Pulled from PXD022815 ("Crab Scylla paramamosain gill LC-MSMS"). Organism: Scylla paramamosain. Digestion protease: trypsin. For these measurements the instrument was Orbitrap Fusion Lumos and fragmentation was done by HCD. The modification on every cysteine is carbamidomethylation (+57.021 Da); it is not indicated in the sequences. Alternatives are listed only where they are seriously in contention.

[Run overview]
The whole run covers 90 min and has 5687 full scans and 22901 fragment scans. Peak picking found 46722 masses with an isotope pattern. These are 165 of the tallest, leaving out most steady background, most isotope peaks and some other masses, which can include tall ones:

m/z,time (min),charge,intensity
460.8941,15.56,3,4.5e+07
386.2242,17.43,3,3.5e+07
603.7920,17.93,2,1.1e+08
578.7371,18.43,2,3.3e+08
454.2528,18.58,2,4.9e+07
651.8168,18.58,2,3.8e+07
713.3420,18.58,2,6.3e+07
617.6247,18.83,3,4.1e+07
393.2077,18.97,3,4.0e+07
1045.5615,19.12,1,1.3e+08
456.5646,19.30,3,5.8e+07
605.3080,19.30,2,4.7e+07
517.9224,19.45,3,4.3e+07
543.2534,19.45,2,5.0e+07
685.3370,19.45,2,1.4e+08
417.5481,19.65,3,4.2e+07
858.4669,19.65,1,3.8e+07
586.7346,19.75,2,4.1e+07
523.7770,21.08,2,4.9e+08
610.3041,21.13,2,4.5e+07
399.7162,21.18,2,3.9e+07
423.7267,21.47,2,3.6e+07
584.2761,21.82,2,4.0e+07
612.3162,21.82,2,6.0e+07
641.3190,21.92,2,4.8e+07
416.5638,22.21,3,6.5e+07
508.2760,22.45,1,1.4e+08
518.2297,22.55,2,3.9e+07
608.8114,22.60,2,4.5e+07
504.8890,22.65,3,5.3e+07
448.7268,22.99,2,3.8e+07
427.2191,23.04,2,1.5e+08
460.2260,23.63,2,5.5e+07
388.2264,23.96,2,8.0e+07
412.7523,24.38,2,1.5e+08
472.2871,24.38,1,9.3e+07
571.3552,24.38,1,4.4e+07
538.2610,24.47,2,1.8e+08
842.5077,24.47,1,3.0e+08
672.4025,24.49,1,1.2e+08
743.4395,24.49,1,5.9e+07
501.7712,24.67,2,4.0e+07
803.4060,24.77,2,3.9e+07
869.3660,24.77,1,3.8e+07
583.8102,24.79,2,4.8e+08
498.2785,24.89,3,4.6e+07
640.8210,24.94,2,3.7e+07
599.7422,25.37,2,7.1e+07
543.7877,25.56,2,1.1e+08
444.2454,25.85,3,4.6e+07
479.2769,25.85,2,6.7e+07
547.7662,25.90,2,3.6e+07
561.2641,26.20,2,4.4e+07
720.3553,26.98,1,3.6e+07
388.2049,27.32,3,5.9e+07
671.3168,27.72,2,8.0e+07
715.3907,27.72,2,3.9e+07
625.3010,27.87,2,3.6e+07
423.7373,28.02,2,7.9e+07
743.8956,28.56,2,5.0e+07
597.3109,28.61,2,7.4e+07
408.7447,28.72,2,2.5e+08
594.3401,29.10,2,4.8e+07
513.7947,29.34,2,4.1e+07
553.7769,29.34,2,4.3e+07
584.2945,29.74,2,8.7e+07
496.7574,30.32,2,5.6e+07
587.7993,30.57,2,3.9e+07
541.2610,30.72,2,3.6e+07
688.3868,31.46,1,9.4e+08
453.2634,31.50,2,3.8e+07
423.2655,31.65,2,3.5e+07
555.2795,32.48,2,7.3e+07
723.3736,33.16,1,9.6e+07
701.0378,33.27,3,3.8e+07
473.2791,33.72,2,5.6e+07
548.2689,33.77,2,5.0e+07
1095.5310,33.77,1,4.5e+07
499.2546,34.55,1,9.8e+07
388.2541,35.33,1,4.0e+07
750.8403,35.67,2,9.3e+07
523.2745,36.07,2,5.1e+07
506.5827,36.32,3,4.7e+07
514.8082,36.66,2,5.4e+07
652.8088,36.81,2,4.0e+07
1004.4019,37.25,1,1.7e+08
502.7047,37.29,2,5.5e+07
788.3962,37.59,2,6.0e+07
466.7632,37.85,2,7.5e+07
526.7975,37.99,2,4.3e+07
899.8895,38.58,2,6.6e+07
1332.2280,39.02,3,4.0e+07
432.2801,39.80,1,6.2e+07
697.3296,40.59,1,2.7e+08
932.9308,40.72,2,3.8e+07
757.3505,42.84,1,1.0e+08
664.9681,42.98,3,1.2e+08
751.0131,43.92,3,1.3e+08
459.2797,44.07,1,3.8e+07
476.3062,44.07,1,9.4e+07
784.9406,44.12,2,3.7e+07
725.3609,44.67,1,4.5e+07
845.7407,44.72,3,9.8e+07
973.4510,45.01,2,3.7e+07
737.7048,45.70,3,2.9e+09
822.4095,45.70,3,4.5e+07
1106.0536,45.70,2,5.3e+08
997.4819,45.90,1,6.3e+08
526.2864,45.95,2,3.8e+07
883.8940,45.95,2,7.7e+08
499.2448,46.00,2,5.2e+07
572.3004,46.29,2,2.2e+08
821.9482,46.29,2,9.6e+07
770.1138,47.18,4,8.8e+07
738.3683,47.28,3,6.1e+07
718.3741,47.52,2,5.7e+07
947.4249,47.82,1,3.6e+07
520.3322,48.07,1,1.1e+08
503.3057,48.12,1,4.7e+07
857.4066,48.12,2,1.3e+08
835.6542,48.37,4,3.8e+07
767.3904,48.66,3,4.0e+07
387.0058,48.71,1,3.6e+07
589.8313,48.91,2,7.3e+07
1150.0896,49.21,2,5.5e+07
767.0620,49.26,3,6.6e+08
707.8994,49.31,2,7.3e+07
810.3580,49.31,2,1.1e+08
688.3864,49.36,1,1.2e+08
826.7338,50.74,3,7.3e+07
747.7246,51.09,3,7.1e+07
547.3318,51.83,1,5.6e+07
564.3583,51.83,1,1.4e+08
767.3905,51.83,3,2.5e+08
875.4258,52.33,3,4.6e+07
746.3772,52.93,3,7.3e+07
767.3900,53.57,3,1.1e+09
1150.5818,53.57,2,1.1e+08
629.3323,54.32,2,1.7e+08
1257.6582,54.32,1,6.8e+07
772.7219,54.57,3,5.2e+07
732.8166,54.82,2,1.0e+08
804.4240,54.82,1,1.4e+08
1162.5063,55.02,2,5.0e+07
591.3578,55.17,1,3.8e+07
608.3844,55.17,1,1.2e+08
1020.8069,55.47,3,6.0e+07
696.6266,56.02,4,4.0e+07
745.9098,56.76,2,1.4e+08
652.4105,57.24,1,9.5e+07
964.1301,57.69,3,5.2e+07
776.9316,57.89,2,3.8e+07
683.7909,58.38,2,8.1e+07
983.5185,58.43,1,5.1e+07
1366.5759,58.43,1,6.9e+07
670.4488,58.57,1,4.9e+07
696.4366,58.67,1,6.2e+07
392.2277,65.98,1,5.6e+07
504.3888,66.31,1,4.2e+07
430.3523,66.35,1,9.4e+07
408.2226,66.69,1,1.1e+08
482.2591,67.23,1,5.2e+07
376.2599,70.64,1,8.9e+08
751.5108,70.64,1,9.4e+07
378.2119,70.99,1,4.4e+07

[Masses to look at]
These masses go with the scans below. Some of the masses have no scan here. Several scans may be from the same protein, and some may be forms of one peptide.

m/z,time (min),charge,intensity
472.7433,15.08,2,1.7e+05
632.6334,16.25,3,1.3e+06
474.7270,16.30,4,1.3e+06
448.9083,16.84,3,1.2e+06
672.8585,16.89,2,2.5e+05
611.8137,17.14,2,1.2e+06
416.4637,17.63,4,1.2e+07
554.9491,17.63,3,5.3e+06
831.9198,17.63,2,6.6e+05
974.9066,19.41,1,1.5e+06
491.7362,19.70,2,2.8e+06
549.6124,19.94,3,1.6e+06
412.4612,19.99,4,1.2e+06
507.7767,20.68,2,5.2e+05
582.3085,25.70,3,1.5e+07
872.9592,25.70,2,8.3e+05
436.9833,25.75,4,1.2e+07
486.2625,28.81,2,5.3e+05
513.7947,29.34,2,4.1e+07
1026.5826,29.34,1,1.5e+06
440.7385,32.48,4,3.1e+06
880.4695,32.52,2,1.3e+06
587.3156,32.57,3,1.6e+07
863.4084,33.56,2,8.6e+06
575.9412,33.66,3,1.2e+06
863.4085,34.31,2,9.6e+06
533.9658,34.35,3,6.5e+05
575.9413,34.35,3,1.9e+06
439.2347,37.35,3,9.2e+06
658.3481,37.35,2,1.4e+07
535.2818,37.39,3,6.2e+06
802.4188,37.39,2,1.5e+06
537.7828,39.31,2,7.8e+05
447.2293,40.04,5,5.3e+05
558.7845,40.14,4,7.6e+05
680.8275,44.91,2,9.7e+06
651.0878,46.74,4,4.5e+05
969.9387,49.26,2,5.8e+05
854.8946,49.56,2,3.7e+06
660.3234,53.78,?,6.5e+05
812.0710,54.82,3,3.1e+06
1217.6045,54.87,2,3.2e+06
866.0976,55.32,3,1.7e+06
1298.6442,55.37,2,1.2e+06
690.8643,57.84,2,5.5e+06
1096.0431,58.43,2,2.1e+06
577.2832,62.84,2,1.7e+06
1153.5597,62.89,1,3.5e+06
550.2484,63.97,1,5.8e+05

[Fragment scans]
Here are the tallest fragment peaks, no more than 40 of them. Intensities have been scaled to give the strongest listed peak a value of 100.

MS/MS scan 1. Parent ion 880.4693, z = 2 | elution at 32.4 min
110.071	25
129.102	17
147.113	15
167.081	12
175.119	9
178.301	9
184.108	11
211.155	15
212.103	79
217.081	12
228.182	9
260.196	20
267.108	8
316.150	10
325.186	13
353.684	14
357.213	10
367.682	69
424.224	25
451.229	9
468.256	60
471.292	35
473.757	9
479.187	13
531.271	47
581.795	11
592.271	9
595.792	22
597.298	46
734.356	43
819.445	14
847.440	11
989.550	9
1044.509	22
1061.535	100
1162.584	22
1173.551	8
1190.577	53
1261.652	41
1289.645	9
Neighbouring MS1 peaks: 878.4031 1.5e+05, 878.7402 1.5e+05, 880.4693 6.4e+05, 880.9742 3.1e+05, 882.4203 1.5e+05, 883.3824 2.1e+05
Peaks accounted for: 147.113: y1 +K, 260.196: y2 +I, 471.292: y4 +PN, 468.256: b4, 597.298: b5 +E, 734.356: b6 +H, 847.440: b7 +I, 424.224: b7^2, 473.757: b8^2 +V, 1061.535: b9 +D, 531.271: b9^2, 1190.577: b10 +E, 595.792: b10^2, 1289.645: b11 +V, 129.102: y1-18, 357.213: y3-17, 451.229: b4-17, 1044.509: b9-17, 1173.551: b10-17, 228.182: a2, 819.445: a7, 1162.584: a10, 1261.652: a11, 184.108: internal PN-28, 212.103: internal PN, 267.108: internal EH, 325.186: internal PNI, 479.187: internal PDEH, 592.271: internal PDEHI, 110.071: imm(H)
Interpretation: RVPDEHIVDEVPNIK (very high, 99%)

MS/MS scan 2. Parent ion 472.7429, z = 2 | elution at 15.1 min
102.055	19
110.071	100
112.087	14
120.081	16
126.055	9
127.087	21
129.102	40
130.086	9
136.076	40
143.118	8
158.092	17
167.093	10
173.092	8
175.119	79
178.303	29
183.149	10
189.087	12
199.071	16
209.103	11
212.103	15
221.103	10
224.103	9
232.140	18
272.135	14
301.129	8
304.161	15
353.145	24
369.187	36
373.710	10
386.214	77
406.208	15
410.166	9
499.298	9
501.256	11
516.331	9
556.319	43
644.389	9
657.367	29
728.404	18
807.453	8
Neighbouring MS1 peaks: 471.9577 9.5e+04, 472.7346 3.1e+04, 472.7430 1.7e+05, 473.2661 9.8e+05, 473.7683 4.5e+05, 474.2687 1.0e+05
Peaks accounted for: 175.119: y1 +R, 386.214: y3 +PN, 499.298: y4 +I, 556.319: y5 +G, 657.367: y6 +T, 728.404: y7 +A, 158.092: y1-17, 272.135: y2-17, 369.187: y3-17, 199.071: b2-18, 102.055: a1, 189.087: a2, 173.092: internal AT, 212.103: internal PN, 112.087: imm(R-17)
Interpretation: ESATGIPNR (very high, 99%)

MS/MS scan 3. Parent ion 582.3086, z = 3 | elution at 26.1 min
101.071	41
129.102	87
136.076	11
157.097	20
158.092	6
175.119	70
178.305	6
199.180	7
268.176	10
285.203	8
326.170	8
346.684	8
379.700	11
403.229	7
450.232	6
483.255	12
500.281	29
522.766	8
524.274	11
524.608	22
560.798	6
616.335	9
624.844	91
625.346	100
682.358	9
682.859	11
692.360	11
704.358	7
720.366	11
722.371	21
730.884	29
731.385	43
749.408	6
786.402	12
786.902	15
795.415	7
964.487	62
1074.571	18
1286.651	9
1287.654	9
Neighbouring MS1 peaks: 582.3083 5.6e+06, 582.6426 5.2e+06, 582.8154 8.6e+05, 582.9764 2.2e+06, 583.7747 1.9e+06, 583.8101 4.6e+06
Peaks accounted for: 175.119: y1 +R, 403.229: y3 +LD, 500.281: y4 +P, 720.366: y6 +GY, 964.487: y8 +PF, 560.798: y9^2 +R, 624.844: y10^2 +K, 682.358: y11^2 +D, 730.884: y12^2 +P, 157.097: b2 +GV, 158.092: y1-17, 483.255: y4-17, 616.335: y10-17^2, 722.371: y12-17^2, 786.402: y13-17^2, 129.102: a2, 285.203: internal KR, 326.170: internal PLD, 101.071: imm(Q), 136.076: imm(Y), 625.346: y10^2 13C, 682.859: y11^2 13C, 731.385: y12^2 13C, 786.902: y13-17^2 13C
Interpretation: GVQPDKRPFGYPLDR (very high, 99%)

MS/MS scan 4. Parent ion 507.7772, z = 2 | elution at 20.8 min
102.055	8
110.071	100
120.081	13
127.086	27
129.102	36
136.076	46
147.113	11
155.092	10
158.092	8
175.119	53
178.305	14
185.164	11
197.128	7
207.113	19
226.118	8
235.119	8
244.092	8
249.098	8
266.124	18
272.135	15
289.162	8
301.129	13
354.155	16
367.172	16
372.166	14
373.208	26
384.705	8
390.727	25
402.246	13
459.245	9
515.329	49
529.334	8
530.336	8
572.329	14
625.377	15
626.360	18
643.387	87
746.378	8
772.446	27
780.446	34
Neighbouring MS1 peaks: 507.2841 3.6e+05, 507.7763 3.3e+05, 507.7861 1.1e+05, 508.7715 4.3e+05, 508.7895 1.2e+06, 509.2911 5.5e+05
Peaks accounted for: 175.119: y1 +R, 289.162: y2 +N, 402.246: y3 +L, 515.329: y4 +L, 643.387: y5 +Q, 780.446: y6 +H, 390.727: y6^2, 372.166: b3 +AYH, 158.092: y1-17, 272.135: y2-17, 626.360: y5-17, 354.155: b3-18, 207.113: a2, 266.124: internal HQ, 301.129: internal YH, 110.071: imm(H), 136.076: imm(Y)
Interpretation: AYHQLLNR (very high, 99%)

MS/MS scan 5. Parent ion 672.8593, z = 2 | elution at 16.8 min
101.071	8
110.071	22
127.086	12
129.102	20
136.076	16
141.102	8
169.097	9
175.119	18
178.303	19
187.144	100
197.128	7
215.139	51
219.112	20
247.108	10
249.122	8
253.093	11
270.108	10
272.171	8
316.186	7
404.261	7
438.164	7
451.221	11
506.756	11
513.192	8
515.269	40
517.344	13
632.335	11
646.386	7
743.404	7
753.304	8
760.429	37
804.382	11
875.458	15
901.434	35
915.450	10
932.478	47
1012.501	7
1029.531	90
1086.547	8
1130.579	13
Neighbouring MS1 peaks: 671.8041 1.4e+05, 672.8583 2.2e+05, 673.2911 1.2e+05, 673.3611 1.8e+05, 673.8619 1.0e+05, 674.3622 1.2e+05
Peaks accounted for: 404.261: y3 +TRK, 517.344: y4 +I, 646.386: y5 +E, 760.429: y6 +N, 875.458: y7 +D, 932.478: y8 +G, 1029.531: y9 +P, 515.269: y9^2, 1130.579: y10 +T, 215.139: b2 +TL, 316.186: b3 +T, 129.102: y1-18, 743.404: y6-17, 915.450: y8-17, 1012.501: y9-17, 506.756: y9-17^2, 197.128: b2-18, 187.144: a2, 270.108: internal PGD, 513.192: internal PGDNE
Interpretation: TLTPGDNEITRK (very high, 99%)

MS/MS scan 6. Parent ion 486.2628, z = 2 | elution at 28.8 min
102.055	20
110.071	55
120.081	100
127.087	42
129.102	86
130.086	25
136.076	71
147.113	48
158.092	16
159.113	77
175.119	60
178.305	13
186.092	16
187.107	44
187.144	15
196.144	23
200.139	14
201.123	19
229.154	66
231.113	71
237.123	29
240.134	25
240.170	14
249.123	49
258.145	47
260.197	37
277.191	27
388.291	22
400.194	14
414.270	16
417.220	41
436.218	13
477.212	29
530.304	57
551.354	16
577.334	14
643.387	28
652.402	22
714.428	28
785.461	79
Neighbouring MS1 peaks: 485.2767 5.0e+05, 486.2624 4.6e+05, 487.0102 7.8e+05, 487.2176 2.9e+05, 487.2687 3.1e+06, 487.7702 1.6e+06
Peaks accounted for: no ion series assigned
Interpretation: none found

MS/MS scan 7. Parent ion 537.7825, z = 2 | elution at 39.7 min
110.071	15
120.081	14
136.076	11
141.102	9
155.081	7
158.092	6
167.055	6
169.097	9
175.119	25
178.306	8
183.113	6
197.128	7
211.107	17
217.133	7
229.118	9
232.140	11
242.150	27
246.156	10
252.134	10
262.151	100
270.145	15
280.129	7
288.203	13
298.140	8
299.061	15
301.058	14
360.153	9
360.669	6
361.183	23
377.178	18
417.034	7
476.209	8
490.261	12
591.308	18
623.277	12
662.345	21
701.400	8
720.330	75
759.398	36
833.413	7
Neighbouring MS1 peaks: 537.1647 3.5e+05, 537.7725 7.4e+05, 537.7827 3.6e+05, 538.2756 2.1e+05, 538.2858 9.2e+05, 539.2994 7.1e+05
Peaks accounted for: 175.119: y1 +R, 232.140: y2 +G, 361.183: y3 +E, 476.209: y4 +D, 623.277: y5 +F, 720.330: y6 +P, 360.669: y6^2, 833.413: y7 +I, 242.150: b3 +GAI, 158.092: y1-17, 360.153: internal PFD, 120.081: imm(F)
Interpretation: GAIIPFDEGR (very high, 99%)

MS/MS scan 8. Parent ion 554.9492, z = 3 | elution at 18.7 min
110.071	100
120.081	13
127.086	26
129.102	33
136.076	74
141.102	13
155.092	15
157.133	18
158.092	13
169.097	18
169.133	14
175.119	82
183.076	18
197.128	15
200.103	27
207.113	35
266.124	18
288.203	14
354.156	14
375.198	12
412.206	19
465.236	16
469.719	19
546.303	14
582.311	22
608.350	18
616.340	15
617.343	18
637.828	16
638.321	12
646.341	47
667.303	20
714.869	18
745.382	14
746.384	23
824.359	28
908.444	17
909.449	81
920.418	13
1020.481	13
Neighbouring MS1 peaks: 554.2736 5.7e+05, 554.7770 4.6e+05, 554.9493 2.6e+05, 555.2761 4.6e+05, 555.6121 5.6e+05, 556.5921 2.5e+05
Peaks accounted for: 175.119: y1 +R, 375.198: y3 +AE, 667.303: y5 +YE, 412.206: y6^2 +R, 582.311: y9^2 +LLN, 646.341: y10^2 +Q, 714.869: y11^2 +H, 158.092: y1-17, 920.418: y7-17, 637.828: y10-17^2, 354.156: b3-18, 207.113: a2, 266.124: internal HQ, 110.071: imm(H), 136.076: imm(Y)
Interpretation: AYHQLLNRYEAER (very high, 99%)

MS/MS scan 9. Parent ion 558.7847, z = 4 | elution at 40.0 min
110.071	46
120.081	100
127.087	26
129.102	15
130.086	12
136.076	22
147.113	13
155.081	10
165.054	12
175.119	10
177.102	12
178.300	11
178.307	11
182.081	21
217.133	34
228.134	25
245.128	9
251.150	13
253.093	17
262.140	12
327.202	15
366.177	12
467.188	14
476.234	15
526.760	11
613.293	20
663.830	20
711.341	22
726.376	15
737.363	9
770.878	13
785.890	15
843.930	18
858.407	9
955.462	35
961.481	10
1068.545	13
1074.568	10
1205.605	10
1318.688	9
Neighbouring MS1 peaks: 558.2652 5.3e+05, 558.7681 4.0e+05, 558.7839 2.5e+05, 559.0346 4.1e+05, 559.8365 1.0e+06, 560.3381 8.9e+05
Peaks accounted for: 147.113: y1 +K, 262.140: y2 +D, 476.234: y4 +DV, 613.293: y5 +H, 726.376: y6 +L, 843.930: y14^2, 129.102: y1-18, 130.086: y1-17, 177.102: a2, 366.177: internal DIH, 467.188: internal HDVD, 711.341: internal PIRNDD, 110.071: imm(H), 120.081: imm(F)
Interpretation: FGPPFPIRNDDIHLHDVDK (high, 90%)

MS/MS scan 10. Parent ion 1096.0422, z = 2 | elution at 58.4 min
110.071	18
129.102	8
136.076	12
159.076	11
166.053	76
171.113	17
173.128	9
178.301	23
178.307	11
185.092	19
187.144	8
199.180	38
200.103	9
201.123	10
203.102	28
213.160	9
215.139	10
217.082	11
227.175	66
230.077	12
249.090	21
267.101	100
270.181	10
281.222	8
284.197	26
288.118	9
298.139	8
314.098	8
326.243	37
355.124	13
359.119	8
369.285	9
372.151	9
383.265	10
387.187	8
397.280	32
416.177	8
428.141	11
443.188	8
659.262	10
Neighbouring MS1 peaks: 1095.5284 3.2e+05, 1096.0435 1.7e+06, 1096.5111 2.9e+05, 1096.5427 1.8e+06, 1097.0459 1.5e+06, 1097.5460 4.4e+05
Peaks accounted for: 166.053: y1 +M(+15.99), 267.101: y2 +T, 227.175: b2 +LL, 326.243: b3 +V, 397.280: b4 +A, 203.102: y2-64, 249.090: y2-18, 199.180: a2, 369.285: a4, 171.113: internal VA, 173.128: internal VT-28, 187.144: internal IT-28, 200.103: internal AQ, 201.123: internal VT, 213.160: internal LV, 215.139: internal IT, 217.082: internal TD, 230.077: internal ND, 270.181: internal VAV, 284.197: internal LVA, 288.118: internal TDA, 359.119: internal NDE, 372.151: internal QQD, 383.265: internal LVAV, 387.187: internal AVTD, 416.177: internal TDAQ, 443.188: internal DAQQ
Interpretation: LLVAVTDAQQDVNDESIITM(+15.99) (moderate, 75%)

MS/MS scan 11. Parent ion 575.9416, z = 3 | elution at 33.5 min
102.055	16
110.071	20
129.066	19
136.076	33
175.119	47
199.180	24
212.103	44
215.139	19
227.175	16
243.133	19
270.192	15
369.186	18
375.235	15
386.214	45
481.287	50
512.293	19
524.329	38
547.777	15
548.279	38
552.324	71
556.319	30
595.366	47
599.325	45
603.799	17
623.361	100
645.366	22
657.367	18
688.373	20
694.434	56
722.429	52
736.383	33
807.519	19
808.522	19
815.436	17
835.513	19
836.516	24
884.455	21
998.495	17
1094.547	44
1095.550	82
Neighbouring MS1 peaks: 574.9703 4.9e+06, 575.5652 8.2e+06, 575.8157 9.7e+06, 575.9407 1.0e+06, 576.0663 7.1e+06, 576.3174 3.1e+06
Relative to scan 2, the neutral mass is about 781.33 Da heavier. The peaks in common include scan 2's y1, y3, y5 and y6.
Peaks accounted for: 175.119: y1 +R, 386.214: y3 +PN, 556.319: y5 +GI, 657.367: y6 +T, 815.436: y8 +SA, 369.186: y3-17, 212.103: b2-18, 102.055: imm(E), 136.076: imm(Y)
Interpretation: QTLEM(+15.99)YESATGIPNR (high, 90%)
Likely co-fragmented peptide: RIPNAAVLLEQPNFHSHTVR, charge 4, m/z 575.57; its peaks: 270.192: b2, 375.235: y3, 481.287: b4, 512.293: y4, 552.324: b5, 599.325: y5, 623.361: b6, 722.429: b7, 736.383: y6, 835.513: b8, 1094.547: y9

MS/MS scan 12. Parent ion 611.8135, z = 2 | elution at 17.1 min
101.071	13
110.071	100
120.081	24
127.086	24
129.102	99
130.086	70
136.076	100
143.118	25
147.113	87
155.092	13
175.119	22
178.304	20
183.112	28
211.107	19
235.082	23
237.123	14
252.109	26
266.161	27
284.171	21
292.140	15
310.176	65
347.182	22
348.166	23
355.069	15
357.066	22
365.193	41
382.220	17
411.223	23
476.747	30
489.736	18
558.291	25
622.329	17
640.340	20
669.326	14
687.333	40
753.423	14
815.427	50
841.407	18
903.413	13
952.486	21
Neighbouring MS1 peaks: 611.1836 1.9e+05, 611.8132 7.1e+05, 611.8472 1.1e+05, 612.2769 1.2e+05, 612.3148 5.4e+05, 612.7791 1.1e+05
Peaks accounted for: no ion series assigned
Interpretation: not identified

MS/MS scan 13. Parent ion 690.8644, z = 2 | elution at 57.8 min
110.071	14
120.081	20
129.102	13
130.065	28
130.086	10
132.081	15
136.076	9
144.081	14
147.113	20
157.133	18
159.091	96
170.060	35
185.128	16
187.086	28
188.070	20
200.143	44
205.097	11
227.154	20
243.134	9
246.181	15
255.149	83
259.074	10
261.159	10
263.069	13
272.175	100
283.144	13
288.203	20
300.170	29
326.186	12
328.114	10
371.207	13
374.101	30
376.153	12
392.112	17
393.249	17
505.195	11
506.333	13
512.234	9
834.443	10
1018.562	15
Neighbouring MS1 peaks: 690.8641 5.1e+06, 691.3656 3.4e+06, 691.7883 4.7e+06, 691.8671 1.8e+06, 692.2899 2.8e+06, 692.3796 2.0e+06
Peaks accounted for: 147.113: y1 +K, 246.181: y2 +V, 393.249: y3 +F, 506.333: y4 +L, 300.170: b2 +WL, 371.207: b3 +A, 129.102: y1-18, 130.086: y1-17, 272.175: a2, 374.101: internal EM(+15.99)D-18, 376.153: internal M(+15.99)DL, 392.112: internal EM(+15.99)D, 505.195: internal IEM(+15.99)D, 120.081: imm(F), 159.091: imm(W)
Interpretation: WLAIEM(+15.99)DLFVK (very high, 99%)

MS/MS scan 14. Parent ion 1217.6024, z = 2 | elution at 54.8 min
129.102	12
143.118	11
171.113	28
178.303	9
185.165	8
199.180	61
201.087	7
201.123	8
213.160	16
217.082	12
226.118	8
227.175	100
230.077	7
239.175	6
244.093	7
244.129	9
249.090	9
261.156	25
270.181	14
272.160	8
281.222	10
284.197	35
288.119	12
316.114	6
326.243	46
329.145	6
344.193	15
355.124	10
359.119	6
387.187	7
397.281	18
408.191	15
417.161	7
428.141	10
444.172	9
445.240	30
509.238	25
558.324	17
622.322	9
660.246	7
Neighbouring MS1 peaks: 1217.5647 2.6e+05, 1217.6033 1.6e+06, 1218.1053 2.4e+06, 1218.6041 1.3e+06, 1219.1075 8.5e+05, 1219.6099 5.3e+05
Peaks accounted for: 261.156: y2 +NK, 408.191: y3 +M(+15.99), 509.238: y4 +T, 622.322: y5 +I, 227.175: b2 +LL, 326.243: b3 +V, 397.281: b4 +A, 129.102: y1-18, 244.129: y2-17, 344.193: y3-64, 445.240: y4-64, 558.324: y5-64, 199.180: a2, 143.118: internal VA-28, 171.113: internal VA, 185.165: internal LV-28, 201.087: internal AE, 201.123: internal VT, 213.160: internal LV, 217.082: internal TD, 230.077: internal ND, 244.093: internal QD, 249.090: internal TM(+15.99), 270.181: internal VAV, 272.160: internal AVT, 284.197: internal LVA, 288.119: internal TDA, 316.114: internal DAE, 329.145: internal AEQ, 359.119: internal NDE, 387.187: internal AVTD, 417.161: internal TDAE, 444.172: internal DAEQ
Interpretation: LLVAVTDAEQDVNDESIITM(+15.99)NK (high, 90%)

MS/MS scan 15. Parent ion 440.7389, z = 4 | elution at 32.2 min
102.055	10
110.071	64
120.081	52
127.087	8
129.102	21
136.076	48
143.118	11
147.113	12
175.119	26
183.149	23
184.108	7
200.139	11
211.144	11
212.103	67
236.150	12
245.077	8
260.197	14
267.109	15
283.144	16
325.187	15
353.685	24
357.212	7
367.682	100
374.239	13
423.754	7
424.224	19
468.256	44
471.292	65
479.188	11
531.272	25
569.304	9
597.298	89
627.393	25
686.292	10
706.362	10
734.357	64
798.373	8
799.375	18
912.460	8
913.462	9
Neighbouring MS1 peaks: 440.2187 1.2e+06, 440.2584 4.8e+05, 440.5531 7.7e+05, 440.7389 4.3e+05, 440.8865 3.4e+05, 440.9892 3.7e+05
Same neutral mass as scan 1, in a different charge state and at about the same time. Recurring here: scan 1's b4, b5, b6, b7^2, b9^2, y1, y2 and y4.
Peaks accounted for: 147.113: y1 +K, 260.197: y2 +I, 374.239: y3 +N, 471.292: y4 +P, 236.150: y4^2, 468.256: b4, 597.298: b5 +E, 734.357: b6 +H, 367.682: b6^2, 424.224: b7^2 +I, 531.272: b9^2 +VD, 129.102: y1-18, 357.212: y3-17, 120.081: b2-17^2, 569.304: a5, 706.362: a6, 184.108: internal PN-28, 212.103: internal PN, 245.077: internal DE, 267.109: internal EH, 325.187: internal PNI, 479.188: internal PDEH, 102.055: imm(E), 110.071: imm(H)
Interpretation: RVPDEHIVDEVPNIK (very high, 99%)

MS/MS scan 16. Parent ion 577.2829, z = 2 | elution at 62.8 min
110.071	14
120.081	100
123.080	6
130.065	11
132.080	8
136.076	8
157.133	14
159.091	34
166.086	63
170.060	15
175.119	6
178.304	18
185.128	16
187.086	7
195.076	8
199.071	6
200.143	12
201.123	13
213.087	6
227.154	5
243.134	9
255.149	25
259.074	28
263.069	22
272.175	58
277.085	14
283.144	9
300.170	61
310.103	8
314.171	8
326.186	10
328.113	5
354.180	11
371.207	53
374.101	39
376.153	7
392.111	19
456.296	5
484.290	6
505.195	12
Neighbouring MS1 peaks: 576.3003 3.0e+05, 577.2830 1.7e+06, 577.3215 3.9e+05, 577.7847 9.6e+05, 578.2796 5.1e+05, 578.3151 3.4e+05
Compared with scan 13, the neutral mass is about 227.16 Da lighter. The peaks in common include scan 13's b2 and b3. Shifted by that mass: scan 13's y3 to 166.086 (y1 here).
Peaks accounted for: 166.086: y1 +F, 300.170: b2 +WL, 371.207: b3 +A, 484.290: b4 +I, 272.175: a2, 456.296: a4, 157.133: internal LA-28, 185.128: internal LA, 243.134: internal IE, 259.074: internal EM(+15.99)-18, 263.069: internal M(+15.99)D, 277.085: internal EM(+15.99), 314.171: internal AIE, 374.101: internal EM(+15.99)D-18, 376.153: internal M(+15.99)DL, 392.111: internal EM(+15.99)D, 505.195: internal IEM(+15.99)D, 120.081: imm(F), 159.091: imm(W)
Interpretation: WLAIEM(+15.99)DLF (very high, 99%)

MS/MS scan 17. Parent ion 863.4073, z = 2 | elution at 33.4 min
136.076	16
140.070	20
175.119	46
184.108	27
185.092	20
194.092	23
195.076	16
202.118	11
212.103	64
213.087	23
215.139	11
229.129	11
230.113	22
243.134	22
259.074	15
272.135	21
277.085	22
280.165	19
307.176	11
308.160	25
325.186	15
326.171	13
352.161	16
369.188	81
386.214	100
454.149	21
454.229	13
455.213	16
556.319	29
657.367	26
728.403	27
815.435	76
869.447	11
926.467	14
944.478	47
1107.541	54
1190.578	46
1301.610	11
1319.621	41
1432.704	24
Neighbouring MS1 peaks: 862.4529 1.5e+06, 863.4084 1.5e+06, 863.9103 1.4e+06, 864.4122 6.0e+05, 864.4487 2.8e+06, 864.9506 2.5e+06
The same neutral mass as scan 11, at another charge and at about the same time. Recurring here: scan 11's y1, y3, y5, y6 and y8.
Peaks accounted for: 175.119: y1 +R, 386.214: y3 +PN, 556.319: y5 +GI, 657.367: y6 +T, 728.403: y7 +A, 815.435: y8 +S, 944.478: y9 +E, 1107.541: y10 +Y, 230.113: b2 +QT, 272.135: y2-17, 369.188: y3-17, 926.467: y9-18, 1190.578: y11-64, 1319.621: y12-64, 1432.704: y13-64, 212.103: b2-18, 213.087: b2-17, 325.186: b3-18, 326.171: b3-17, 454.229: b4-18, 455.213: b4-17, 202.118: a2, 215.139: internal TL, 243.134: internal LE, 259.074: internal EM(+15.99)-18, 277.085: internal EM(+15.99), 136.076: imm(Y)
Interpretation: QTLEM(+15.99)YESATGIPNR (very high, 99%)

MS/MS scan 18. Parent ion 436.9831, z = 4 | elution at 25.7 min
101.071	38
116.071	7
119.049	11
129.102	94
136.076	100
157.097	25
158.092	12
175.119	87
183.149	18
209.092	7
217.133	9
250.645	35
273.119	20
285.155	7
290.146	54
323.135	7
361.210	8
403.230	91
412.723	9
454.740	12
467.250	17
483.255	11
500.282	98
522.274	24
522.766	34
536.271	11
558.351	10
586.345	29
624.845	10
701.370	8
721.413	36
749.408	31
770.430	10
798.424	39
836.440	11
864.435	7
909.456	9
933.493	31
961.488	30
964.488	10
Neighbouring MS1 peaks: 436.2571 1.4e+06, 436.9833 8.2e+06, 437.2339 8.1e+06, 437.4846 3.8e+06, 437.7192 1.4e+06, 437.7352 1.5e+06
Same neutral mass as scan 3, in a different charge state and at about the same time. Recurring here: that scan's b2, y1, y3, y4, y8 and y10^2.
Peaks accounted for: 175.119: y1 +R, 290.146: y2 +D, 403.230: y3 +L, 500.282: y4 +P, 250.645: y4^2, 964.488: y8, 624.845: y10^2 +KR, 157.097: b2 +GV, 285.155: b3 +Q, 158.092: y1-17, 273.119: y2-17, 483.255: y4-17, 129.102: a2, 101.071: imm(Q), 136.076: imm(Y)
Interpretation: GVQPDKRPFGYPLDR (very high, 99%)

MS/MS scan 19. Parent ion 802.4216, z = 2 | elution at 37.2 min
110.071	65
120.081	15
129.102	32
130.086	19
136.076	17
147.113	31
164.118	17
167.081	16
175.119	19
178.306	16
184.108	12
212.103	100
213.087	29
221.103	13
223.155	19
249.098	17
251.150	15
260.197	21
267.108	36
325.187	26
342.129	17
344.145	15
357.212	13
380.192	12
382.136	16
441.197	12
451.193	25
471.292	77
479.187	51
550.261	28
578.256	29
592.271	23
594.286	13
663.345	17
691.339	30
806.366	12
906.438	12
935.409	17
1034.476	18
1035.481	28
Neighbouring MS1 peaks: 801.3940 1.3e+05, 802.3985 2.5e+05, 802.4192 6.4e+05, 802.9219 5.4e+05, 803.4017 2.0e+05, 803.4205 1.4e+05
Compared with scan 1, the neutral mass is about 156.10 Da lighter. Recurring here: that scan's y1, y2 and y4. Shifted by that mass: scan 1's b5 to 441.197 (b4 here), b6 to 578.256 (b5 here), b7 to 691.339 (b6 here), b10 to 1034.476 (b9 here).
Peaks accounted for: 147.113: y1 +K, 260.197: y2 +I, 471.292: y4 +PN, 441.197: b4, 578.256: b5 +H, 691.339: b6 +I, 1034.476: b9 +VDE, 129.102: y1-18, 130.086: y1-17, 357.212: y3-17, 550.261: a5, 663.345: a6, 325.187: internal PNI, 342.129: internal PDE, 344.145: internal VDE, 380.192: internal EHI, 382.136: internal DEH, 479.187: internal PDEH, 592.271: internal PDEHI, 110.071: imm(H)
Interpretation: VPDEHIVDEVPNIK (very high, 98%)

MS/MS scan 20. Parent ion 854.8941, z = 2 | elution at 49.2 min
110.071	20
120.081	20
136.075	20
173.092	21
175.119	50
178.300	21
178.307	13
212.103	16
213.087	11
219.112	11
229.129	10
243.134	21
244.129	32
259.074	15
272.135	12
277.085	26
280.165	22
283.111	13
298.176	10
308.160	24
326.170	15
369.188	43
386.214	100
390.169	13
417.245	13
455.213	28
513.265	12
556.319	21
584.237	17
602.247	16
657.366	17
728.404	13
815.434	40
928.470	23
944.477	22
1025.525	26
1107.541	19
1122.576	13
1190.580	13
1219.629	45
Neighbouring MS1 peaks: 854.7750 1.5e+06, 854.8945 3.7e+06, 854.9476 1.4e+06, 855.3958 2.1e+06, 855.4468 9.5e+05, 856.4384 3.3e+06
Compared with scan 17, the neutral mass is about 17.03 Da lighter. Shared peaks include that scan's y1, y3, y5, y6, y7, y8, y9 and y10. Shifted by that mass: that scan's b2 to 213.087.
Peaks accounted for: 175.119: y1 +R, 386.214: y3 +PN, 556.319: y5 +GI, 657.366: y6 +T, 728.404: y7 +A, 815.434: y8 +S, 944.477: y9 +E, 1107.541: y10 +Y, 213.087: b2 +(-17.03)-QT, 326.170: b3 +L, 455.213: b4 +E, 602.247: b5 +M(+15.99), 272.135: y2-17, 369.188: y3-17, 1190.580: y11-64, 308.160: b3-18, 584.237: b5-18, 298.176: a3, 173.092: internal AT, 212.103: internal PN, 243.134: internal LE, 259.074: internal EM(+15.99)-18, 277.085: internal EM(+15.99), 390.169: internal LEM(+15.99), 136.075: imm(Y)
Interpretation: (-17.03)-QTLEM(+15.99)YESATGIPNR (very high, 99%)

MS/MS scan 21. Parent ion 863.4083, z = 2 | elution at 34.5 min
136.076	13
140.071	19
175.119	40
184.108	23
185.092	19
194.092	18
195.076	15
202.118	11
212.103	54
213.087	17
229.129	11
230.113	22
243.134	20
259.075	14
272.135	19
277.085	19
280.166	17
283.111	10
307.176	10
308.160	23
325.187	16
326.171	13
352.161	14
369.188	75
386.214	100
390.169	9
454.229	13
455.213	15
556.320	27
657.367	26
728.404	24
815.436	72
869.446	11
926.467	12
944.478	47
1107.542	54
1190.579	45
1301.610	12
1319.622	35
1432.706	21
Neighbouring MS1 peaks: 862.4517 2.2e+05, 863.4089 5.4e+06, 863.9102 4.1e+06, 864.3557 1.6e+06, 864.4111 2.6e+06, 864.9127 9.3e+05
Same neutral mass as scan 11, in a different charge state. The peaks in common include that scan's y1, y3, y5, y6 and y8.
Peaks accounted for: 175.119: y1 +R, 386.214: y3 +PN, 556.320: y5 +GI, 657.367: y6 +T, 728.404: y7 +A, 815.436: y8 +S, 944.478: y9 +E, 1107.542: y10 +Y, 230.113: b2 +QT, 272.135: y2-17, 369.188: y3-17, 926.467: y9-18, 1190.579: y11-64, 1319.622: y12-64, 1432.706: y13-64, 212.103: b2-18, 213.087: b2-17, 325.187: b3-18, 326.171: b3-17, 454.229: b4-18, 455.213: b4-17, 202.118: a2, 243.134: internal LE, 259.075: internal EM(+15.99)-18, 277.085: internal EM(+15.99), 390.169: internal LEM(+15.99), 136.076: imm(Y)
Interpretation: QTLEM(+15.99)YESATGIPNR (very high, 99%)

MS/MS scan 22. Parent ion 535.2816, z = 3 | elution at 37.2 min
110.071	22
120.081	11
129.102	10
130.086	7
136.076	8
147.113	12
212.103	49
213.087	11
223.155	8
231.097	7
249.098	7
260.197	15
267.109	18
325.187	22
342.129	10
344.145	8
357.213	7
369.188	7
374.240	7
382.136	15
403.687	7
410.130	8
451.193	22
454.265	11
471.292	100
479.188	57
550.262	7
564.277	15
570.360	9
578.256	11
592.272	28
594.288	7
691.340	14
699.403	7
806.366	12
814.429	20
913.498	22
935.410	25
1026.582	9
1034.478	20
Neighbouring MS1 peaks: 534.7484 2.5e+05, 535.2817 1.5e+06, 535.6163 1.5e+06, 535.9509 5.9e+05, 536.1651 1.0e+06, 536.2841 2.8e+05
The same neutral mass as scan 19, at another charge and at about the same time. The peaks in common include that scan's b5, b6, b9, y1, y2 and y4.
Peaks accounted for: 147.113: y1 +K, 260.197: y2 +I, 374.240: y3 +N, 471.292: y4 +P, 570.360: y5 +V, 699.403: y6 +E, 814.429: y7 +D, 913.498: y8 +V, 1026.582: y9 +I, 578.256: b5, 691.340: b6 +I, 1034.478: b9 +VDE, 129.102: y1-18, 130.086: y1-17, 357.213: y3-17, 454.265: y4-17, 550.262: a5, 212.103: internal PN, 213.087: internal PD, 249.098: internal EH-18, 267.109: internal EH, 325.187: internal PNI, 342.129: internal PDE, 344.145: internal VDE, 382.136: internal DEH, 479.188: internal PDEH, 592.272: internal PDEHI, 110.071: imm(H)
Interpretation: VPDEHIVDEVPNIK (very high, 99%)

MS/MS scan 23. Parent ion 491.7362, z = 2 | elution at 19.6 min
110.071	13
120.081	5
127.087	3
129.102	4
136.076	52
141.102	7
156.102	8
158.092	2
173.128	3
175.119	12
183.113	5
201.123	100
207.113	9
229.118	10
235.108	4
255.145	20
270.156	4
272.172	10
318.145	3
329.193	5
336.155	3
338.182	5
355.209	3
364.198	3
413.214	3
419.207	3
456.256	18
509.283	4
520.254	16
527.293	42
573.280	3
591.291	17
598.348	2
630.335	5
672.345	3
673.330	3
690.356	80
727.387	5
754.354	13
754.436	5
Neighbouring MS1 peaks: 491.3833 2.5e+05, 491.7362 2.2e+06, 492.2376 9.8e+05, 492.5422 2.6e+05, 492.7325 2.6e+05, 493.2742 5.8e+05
Peaks accounted for: 175.119: y1 +R, 272.172: y2 +P, 419.207: y3 +M(+15.99), 520.254: y4 +T, 591.291: y5 +A, 754.354: y6 +Y, 229.118: b2 +DI, 158.092: y1-17, 255.145: y2-17, 355.209: y3-64, 456.256: y4-64, 527.293: y5-64, 573.280: y5-18, 690.356: y6-64, 201.123: a2, 207.113: internal YA-28, 235.108: internal YA, 318.145: internal YAT-18, 336.155: internal YAT, 136.076: imm(Y)
Interpretation: DIYATM(+15.99)PR (very high, 99%)

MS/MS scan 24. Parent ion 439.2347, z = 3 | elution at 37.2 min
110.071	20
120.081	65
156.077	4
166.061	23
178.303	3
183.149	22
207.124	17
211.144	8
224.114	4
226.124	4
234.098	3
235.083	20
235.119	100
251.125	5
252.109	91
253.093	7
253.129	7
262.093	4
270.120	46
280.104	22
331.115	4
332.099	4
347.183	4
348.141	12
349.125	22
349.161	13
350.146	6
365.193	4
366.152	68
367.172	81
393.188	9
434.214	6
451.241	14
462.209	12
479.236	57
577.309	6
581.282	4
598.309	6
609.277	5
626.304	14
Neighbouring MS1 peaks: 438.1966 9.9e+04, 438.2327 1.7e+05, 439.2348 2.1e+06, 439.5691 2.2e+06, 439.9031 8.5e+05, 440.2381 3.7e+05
Peaks accounted for: 270.120: y2 +HN, 367.172: y3 +P, 577.309: y5 +PI, 252.109: b2 +NH, 366.152: b3 +N, 479.236: b4 +I, 626.304: b5 +F, 253.093: y2-17, 349.161: y3-18, 350.146: y3-17, 234.098: b2-18, 235.083: b2-17, 348.141: b3-18, 349.125: b3-17, 462.209: b4-17, 609.277: b5-17, 224.114: a2, 451.241: a4, 598.309: a5, 183.149: internal IP-28, 207.124: internal PH-28, 211.144: internal IP, 235.119: internal PH, 365.193: internal HNI, 110.071: imm(H), 120.081: imm(F)
Interpretation: NHNIFIPIPHN (very high, 99%)

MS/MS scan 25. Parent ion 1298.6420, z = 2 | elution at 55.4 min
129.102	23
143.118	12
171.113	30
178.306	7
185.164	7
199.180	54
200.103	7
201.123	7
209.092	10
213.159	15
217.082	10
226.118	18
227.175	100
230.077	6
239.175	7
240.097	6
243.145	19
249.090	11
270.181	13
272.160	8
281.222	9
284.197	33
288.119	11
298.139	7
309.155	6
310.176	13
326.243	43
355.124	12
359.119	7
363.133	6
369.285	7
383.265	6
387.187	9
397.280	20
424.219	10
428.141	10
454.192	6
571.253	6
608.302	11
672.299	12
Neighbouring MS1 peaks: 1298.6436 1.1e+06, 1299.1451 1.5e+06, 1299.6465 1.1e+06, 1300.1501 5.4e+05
Peaks accounted for: 310.176: y2 +KY, 424.219: y3 +N, 571.253: y4 +M(+15.99), 672.299: y5 +T, 227.175: b2 +LL, 326.243: b3 +V, 397.280: b4 +A, 608.302: y5-64, 199.180: a2, 369.285: a4, 143.118: internal VA-28, 171.113: internal VA, 185.164: internal LV-28, 200.103: internal AQ, 201.123: internal VT, 213.159: internal LV, 217.082: internal TD, 230.077: internal ND, 243.145: internal NK, 249.090: internal TM(+15.99), 270.181: internal VAV, 272.160: internal AVT, 284.197: internal LVA, 288.119: internal TDA, 359.119: internal NDE, 363.133: internal TM(+15.99)N, 383.265: internal LVAV, 387.187: internal AVTD
Interpretation: LLVAVTDAQQDVNDESIITM(+15.99)NKY (high, 90%)

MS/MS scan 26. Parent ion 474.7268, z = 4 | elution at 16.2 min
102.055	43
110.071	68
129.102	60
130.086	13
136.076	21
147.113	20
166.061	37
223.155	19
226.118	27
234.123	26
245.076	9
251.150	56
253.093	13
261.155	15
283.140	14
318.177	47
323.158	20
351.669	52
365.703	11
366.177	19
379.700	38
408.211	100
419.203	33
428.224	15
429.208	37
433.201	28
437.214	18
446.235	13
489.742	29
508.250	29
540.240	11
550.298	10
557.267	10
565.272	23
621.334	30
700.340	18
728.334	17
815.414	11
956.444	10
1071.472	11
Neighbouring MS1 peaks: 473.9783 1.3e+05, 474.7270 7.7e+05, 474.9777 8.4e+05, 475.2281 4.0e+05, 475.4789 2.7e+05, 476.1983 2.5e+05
Peaks accounted for: 147.113: y1 +K, 261.155: y2 +N, 318.177: y3 +G, 446.235: y4 +Q, 251.150: b2 +IH, 366.177: b3 +D, 437.214: b4 +A, 550.298: b5 +I, 621.334: b6 +A, 379.700: b7^2 +H, 815.414: b8 +G, 408.211: b8^2, 489.742: b9^2 +Y, 129.102: y1-18, 130.086: y1-17, 428.224: y4-18, 429.208: y4-17, 557.267: y5-18, 419.203: b4-18, 223.155: a2, 245.076: internal ED, 253.093: internal HD, 102.055: imm(E), 110.071: imm(H), 136.076: imm(Y)
Interpretation: IHDAIAHGYVEDEQGNK (very high, 99%)

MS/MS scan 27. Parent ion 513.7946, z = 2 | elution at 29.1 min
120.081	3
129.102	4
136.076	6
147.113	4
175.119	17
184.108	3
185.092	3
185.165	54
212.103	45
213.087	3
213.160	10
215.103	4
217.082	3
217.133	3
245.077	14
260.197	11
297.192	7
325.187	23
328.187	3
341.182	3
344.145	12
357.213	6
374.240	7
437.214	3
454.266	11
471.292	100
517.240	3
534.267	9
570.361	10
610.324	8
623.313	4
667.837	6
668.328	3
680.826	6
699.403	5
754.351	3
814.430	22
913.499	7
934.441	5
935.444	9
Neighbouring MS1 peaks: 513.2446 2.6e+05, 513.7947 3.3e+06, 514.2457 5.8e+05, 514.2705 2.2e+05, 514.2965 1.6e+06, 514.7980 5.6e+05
Relative to scan 22, the neutral mass is about 577.25 Da lighter. Shared peaks include scan 22's y1, y2, y3, y4, y5, y6, y7 and y8.
Peaks accounted for: 147.113: y1 +K, 260.197: y2 +I, 374.240: y3 +N, 471.292: y4 +P, 570.361: y5 +V, 699.403: y6 +E, 814.430: y7 +D, 913.499: y8 +V, 213.160: b2 +IV, 328.187: b3 +D, 129.102: y1-18, 357.213: y3-17, 454.266: y4-17, 185.165: a2, 184.108: internal PN-28, 212.103: internal PN, 215.103: internal VD, 217.082: internal DE-28, 245.077: internal DE, 325.187: internal PNI, 344.145: internal VDE
Interpretation: IVDEVPNIK (very high, 99%)

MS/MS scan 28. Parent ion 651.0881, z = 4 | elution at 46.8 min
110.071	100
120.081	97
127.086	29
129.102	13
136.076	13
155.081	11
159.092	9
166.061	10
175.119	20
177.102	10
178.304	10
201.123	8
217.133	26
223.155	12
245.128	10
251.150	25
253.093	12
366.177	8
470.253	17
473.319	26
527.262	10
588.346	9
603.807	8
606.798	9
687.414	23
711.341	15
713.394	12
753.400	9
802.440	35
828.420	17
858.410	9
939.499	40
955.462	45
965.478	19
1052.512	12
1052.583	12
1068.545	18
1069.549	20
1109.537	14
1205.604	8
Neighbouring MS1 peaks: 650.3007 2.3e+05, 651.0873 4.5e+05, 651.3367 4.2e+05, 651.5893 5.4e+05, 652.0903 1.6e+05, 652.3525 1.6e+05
Peaks accounted for: no ion series assigned
Interpretation: no reliable match

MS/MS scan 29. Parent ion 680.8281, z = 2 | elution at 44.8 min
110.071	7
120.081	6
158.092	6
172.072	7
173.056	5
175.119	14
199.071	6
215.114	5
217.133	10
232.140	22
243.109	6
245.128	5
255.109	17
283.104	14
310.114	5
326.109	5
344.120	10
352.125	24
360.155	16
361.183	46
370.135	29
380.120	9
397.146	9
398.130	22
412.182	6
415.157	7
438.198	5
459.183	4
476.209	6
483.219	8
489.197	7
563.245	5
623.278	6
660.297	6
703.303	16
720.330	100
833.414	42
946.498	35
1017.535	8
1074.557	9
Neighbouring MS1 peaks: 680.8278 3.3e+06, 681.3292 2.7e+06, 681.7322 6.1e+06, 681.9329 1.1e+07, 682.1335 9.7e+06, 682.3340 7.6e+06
Against scan 7, the neutral mass is about 286.09 Da heavier. The peaks in common include scan 7's y1, y2, y3, y4, y5, y6 and y7.
Peaks accounted for: 175.119: y1 +R, 232.140: y2 +G, 361.183: y3 +E, 476.209: y4 +D, 623.278: y5 +F, 720.330: y6 +P, 833.414: y7 +I, 946.498: y8 +I, 1017.535: y9 +A, 1074.557: y10 +G, 173.056: b2 +DG, 344.120: b4 +NG, 415.157: b5 +A, 158.092: y1-17, 215.114: y2-17, 459.183: y4-17, 703.303: y6-17, 326.109: b4-18, 397.146: b5-18, 398.130: b5-17, 172.072: internal GN, 217.133: internal PF-28, 243.109: internal NGA, 245.128: internal PF, 360.155: internal PFD, 489.197: internal PFDE, 120.081: imm(F)
Interpretation: DGNGAIIPFDEGR (very high, 99%)

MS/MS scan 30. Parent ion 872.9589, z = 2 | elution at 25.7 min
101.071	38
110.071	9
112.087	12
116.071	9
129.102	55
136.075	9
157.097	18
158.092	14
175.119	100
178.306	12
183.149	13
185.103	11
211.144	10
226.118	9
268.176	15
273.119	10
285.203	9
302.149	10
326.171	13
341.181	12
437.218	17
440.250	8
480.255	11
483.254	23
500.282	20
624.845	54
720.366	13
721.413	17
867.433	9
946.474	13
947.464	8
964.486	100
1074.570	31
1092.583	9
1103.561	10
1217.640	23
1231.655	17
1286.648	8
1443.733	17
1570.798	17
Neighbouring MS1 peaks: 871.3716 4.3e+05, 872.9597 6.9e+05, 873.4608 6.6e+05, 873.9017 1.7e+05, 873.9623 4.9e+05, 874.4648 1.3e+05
Same neutral mass as scan 18, in a different charge state and at about the same time. The peaks in common include scan 18's b2, y1, y4, y8 and y10^2.
Peaks accounted for: 175.119: y1 +R, 500.282: y4 +PLD, 720.366: y6 +GY, 867.433: y7 +F, 964.486: y8 +P, 624.845: y10^2 +KR, 157.097: b2 +GV, 1570.798: b14, 158.092: y1-17, 273.119: y2-17, 483.254: y4-17, 946.474: y8-18, 947.464: y8-17, 1103.561: y9-17, 1231.655: y10-17, 1443.733: y12-17, 129.102: a2, 183.149: internal PL-28, 211.144: internal PL, 226.118: internal QP, 285.203: internal KR, 302.149: internal PFG, 326.171: internal PLD, 341.181: internal PDK, 101.071: imm(Q), 112.087: imm(R-17), 136.075: imm(Y)
Interpretation: GVQPDKRPFGYPLDR (very high, 99%)

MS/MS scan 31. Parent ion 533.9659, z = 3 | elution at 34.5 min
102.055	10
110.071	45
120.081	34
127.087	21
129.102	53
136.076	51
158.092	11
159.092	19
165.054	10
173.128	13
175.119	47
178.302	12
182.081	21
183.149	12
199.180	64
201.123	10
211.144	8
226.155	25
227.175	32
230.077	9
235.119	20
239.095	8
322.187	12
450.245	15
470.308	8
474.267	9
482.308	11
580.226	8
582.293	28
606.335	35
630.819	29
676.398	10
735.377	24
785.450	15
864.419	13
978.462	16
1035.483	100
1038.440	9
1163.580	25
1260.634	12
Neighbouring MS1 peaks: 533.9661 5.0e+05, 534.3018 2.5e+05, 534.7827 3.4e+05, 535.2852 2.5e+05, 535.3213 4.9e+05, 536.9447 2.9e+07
Peaks accounted for: 175.119: y1 +R, 322.187: y2 +F, 450.245: y3 +Q, 606.335: y5 +GV, 735.377: y6 +E, 864.419: y7 +E, 978.462: y8 +N, 1035.483: y9 +G, 1163.580: y10 +K, 582.293: y10^2, 1260.634: y11 +P, 630.819: y11^2, 227.175: b2 +LL, 158.092: y1-17, 199.180: a2, 183.149: internal LP-28, 211.144: internal LP, 226.155: internal PK, 102.055: imm(E), 120.081: imm(F)
Interpretation: LLLPKGNEEGVQFR (very high, 99%)

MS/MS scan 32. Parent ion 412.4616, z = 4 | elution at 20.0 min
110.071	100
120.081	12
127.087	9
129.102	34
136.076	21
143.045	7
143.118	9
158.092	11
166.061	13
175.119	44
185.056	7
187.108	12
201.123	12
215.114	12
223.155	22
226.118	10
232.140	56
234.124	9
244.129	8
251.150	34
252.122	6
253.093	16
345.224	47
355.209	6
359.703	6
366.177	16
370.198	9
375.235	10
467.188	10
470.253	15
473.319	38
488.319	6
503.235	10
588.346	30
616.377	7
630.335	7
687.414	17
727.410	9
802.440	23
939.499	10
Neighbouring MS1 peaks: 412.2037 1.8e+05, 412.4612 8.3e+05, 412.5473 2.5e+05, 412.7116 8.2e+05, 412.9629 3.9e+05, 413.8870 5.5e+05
Peaks accounted for: 175.119: y1 +R, 232.140: y2 +G, 345.224: y3 +I, 473.319: y4 +K, 588.346: y5 +D, 687.414: y6 +V, 802.440: y7 +D, 939.499: y8 +H, 470.253: y8^2, 158.092: y1-17, 215.114: y2-17, 223.155: internal IH-28, 244.129: internal DK, 251.150: internal IH, 253.093: internal HD, 366.177: internal DIH, 467.188: internal HDVD, 503.235: internal HLHD, 110.071: imm(H)
Interpretation: NDDIHLHDVDKIGR (very high, 99%)

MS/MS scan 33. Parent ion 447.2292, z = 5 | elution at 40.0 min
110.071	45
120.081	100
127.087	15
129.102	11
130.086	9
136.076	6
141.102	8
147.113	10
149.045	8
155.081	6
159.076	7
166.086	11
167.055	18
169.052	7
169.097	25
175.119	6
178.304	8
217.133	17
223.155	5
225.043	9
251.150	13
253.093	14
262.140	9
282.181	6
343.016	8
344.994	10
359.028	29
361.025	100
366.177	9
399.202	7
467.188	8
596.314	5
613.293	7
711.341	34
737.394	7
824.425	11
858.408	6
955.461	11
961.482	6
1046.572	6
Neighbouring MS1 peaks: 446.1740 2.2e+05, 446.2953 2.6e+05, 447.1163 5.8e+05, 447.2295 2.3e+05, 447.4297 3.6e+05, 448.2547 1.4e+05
Same neutral mass as scan 9, at another charge and at about the same time. The peaks in common include scan 9's y1, y2 and y5.
Peaks accounted for: 147.113: y1 +K, 262.140: y2 +D, 613.293: y5 +HDV, 399.202: b4, 129.102: y1-18, 130.086: y1-17, 366.177: internal DIH, 467.188: internal HDVD, 596.314: internal PIRND, 711.341: internal PIRNDD, 110.071: imm(H), 120.081: imm(F)
Interpretation: FGPPFPIRNDDIHLHDVDK (low, 60%)

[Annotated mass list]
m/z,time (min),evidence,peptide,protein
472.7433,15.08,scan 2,ESATGIPNR,Cryptocyanin (A0AAW0UDB6)
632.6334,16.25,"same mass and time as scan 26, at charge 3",IHDAIAHGYVEDEQGNK,Cryptocyanin (A0AAW0UDB6)
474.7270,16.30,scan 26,IHDAIAHGYVEDEQGNK,Cryptocyanin (A0AAW0UDB6)
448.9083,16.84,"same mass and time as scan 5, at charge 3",TLTPGDNEITRK,Cryptocyanin (A0AAW0UDB6)
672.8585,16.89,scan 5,TLTPGDNEITRK,Cryptocyanin (A0AAW0UDB6)
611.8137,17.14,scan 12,not assigned,-
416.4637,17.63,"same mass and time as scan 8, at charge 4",AYHQLLNRYEAER,Cryptocyanin (A0AAW0UDB6)
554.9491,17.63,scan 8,AYHQLLNRYEAER,Cryptocyanin (A0AAW0UDB6)
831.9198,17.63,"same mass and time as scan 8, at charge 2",AYHQLLNRYEAER,Cryptocyanin (A0AAW0UDB6)
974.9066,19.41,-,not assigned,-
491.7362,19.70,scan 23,DIYATM(+15.99)PR,Cryptocyanin (A0AAW0UDB6)
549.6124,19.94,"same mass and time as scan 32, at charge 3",NDDIHLHDVDKIGR,Cryptocyanin (A0AAW0UDB6)
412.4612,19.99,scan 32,NDDIHLHDVDKIGR,Cryptocyanin (A0AAW0UDB6)
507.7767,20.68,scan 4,AYHQLLNR,Cryptocyanin (A0AAW0UDB6)
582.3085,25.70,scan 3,GVQPDKRPFGYPLDR,Cryptocyanin (A0AAW0UDB6)
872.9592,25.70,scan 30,GVQPDKRPFGYPLDR,Cryptocyanin (A0AAW0UDB6)
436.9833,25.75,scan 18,GVQPDKRPFGYPLDR,Cryptocyanin (A0AAW0UDB6)
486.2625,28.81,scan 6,not assigned,-
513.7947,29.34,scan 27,IVDEVPNIK,Cryptocyanin (A0AAW0UDB6)
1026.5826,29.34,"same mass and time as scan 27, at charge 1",IVDEVPNIK,Cryptocyanin (A0AAW0UDB6)
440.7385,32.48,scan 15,RVPDEHIVDEVPNIK,Cryptocyanin (A0AAW0UDB6)
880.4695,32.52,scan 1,RVPDEHIVDEVPNIK,Cryptocyanin (A0AAW0UDB6)
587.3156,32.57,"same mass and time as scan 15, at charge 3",RVPDEHIVDEVPNIK,Cryptocyanin (A0AAW0UDB6)
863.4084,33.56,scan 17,QTLEM(+15.99)YESATGIPNR,Cryptocyanin (A0AAW0UDB6)
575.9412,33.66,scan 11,QTLEM(+15.99)YESATGIPNR,Cryptocyanin (A0AAW0UDB6)
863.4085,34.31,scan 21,QTLEM(+15.99)YESATGIPNR,Cryptocyanin (A0AAW0UDB6)
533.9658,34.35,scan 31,LLLPKGNEEGVQFR,Cryptocyanin (A0AAW0UDB6)
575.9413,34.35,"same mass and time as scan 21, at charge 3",QTLEM(+15.99)YESATGIPNR,Cryptocyanin (A0AAW0UDB6)
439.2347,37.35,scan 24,NHNIFIPIPHN,Cryptocyanin (A0AAW0UDB6)
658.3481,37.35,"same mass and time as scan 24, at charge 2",NHNIFIPIPHN,Cryptocyanin (A0AAW0UDB6)
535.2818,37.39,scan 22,VPDEHIVDEVPNIK,Cryptocyanin (A0AAW0UDB6)
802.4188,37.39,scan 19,VPDEHIVDEVPNIK,Cryptocyanin (A0AAW0UDB6)
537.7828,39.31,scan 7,GAIIPFDEGR,Cryptocyanin (A0AAW0UDB6)
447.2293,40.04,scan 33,FGPPFPIRNDDIHLHDVDK (uncertain),"Cryptocyanin (A0AAW0UDB6), if the peptide is right"
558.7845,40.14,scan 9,FGPPFPIRNDDIHLHDVDK,Cryptocyanin (A0AAW0UDB6)
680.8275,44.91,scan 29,DGNGAIIPFDEGR,Cryptocyanin (A0AAW0UDB6)
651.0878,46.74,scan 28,not assigned,-
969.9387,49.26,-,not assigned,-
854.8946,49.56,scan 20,(-17.03)-QTLEM(+15.99)YESATGIPNR,Cryptocyanin (A0AAW0UDB6)
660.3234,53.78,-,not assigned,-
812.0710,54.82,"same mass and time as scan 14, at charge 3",LLVAVTDAEQDVNDESIITM(+15.99)NK,Cryptocyanin (A0AAW0UDB6) (or a close relative)
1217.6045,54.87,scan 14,LLVAVTDAEQDVNDESIITM(+15.99)NK,Cryptocyanin (A0AAW0UDB6) (or a close relative)
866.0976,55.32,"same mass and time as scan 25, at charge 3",LLVAVTDAQQDVNDESIITM(+15.99)NKY,Cryptocyanin (A0AAW0UDB6)
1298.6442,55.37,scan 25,LLVAVTDAQQDVNDESIITM(+15.99)NKY,Cryptocyanin (A0AAW0UDB6)
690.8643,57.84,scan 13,WLAIEM(+15.99)DLFVK,Cryptocyanin (A0AAW0UDB6)
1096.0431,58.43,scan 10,LLVAVTDAQQDVNDESIITM(+15.99) (uncertain),"Cryptocyanin (A0AAW0UDB6), if the peptide is right"
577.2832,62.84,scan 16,WLAIEM(+15.99)DLF,Cryptocyanin (A0AAW0UDB6)
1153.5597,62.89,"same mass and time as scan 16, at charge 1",WLAIEM(+15.99)DLF,Cryptocyanin (A0AAW0UDB6)
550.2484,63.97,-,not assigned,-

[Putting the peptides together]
- Scans 1, 2, 3, 4, 5, 7, 8, 9, 11, 13, 14, 15, 16, 17, 18, 19, 20, 21, 22, 23, 24, 25, 26, 27, 29, 30, 31 and 32: 21 peptides of Cryptocyanin (O3P69_003805, A0AAW0UDB6). These scans cover residues 248-260, 289-310, 321-337, 473-480, 513-548, 573-624, 631-660 and 668-678 of its 678 residues. 1 of the peptides could also come from a close relative. Scans 10 and 33 may belong here too.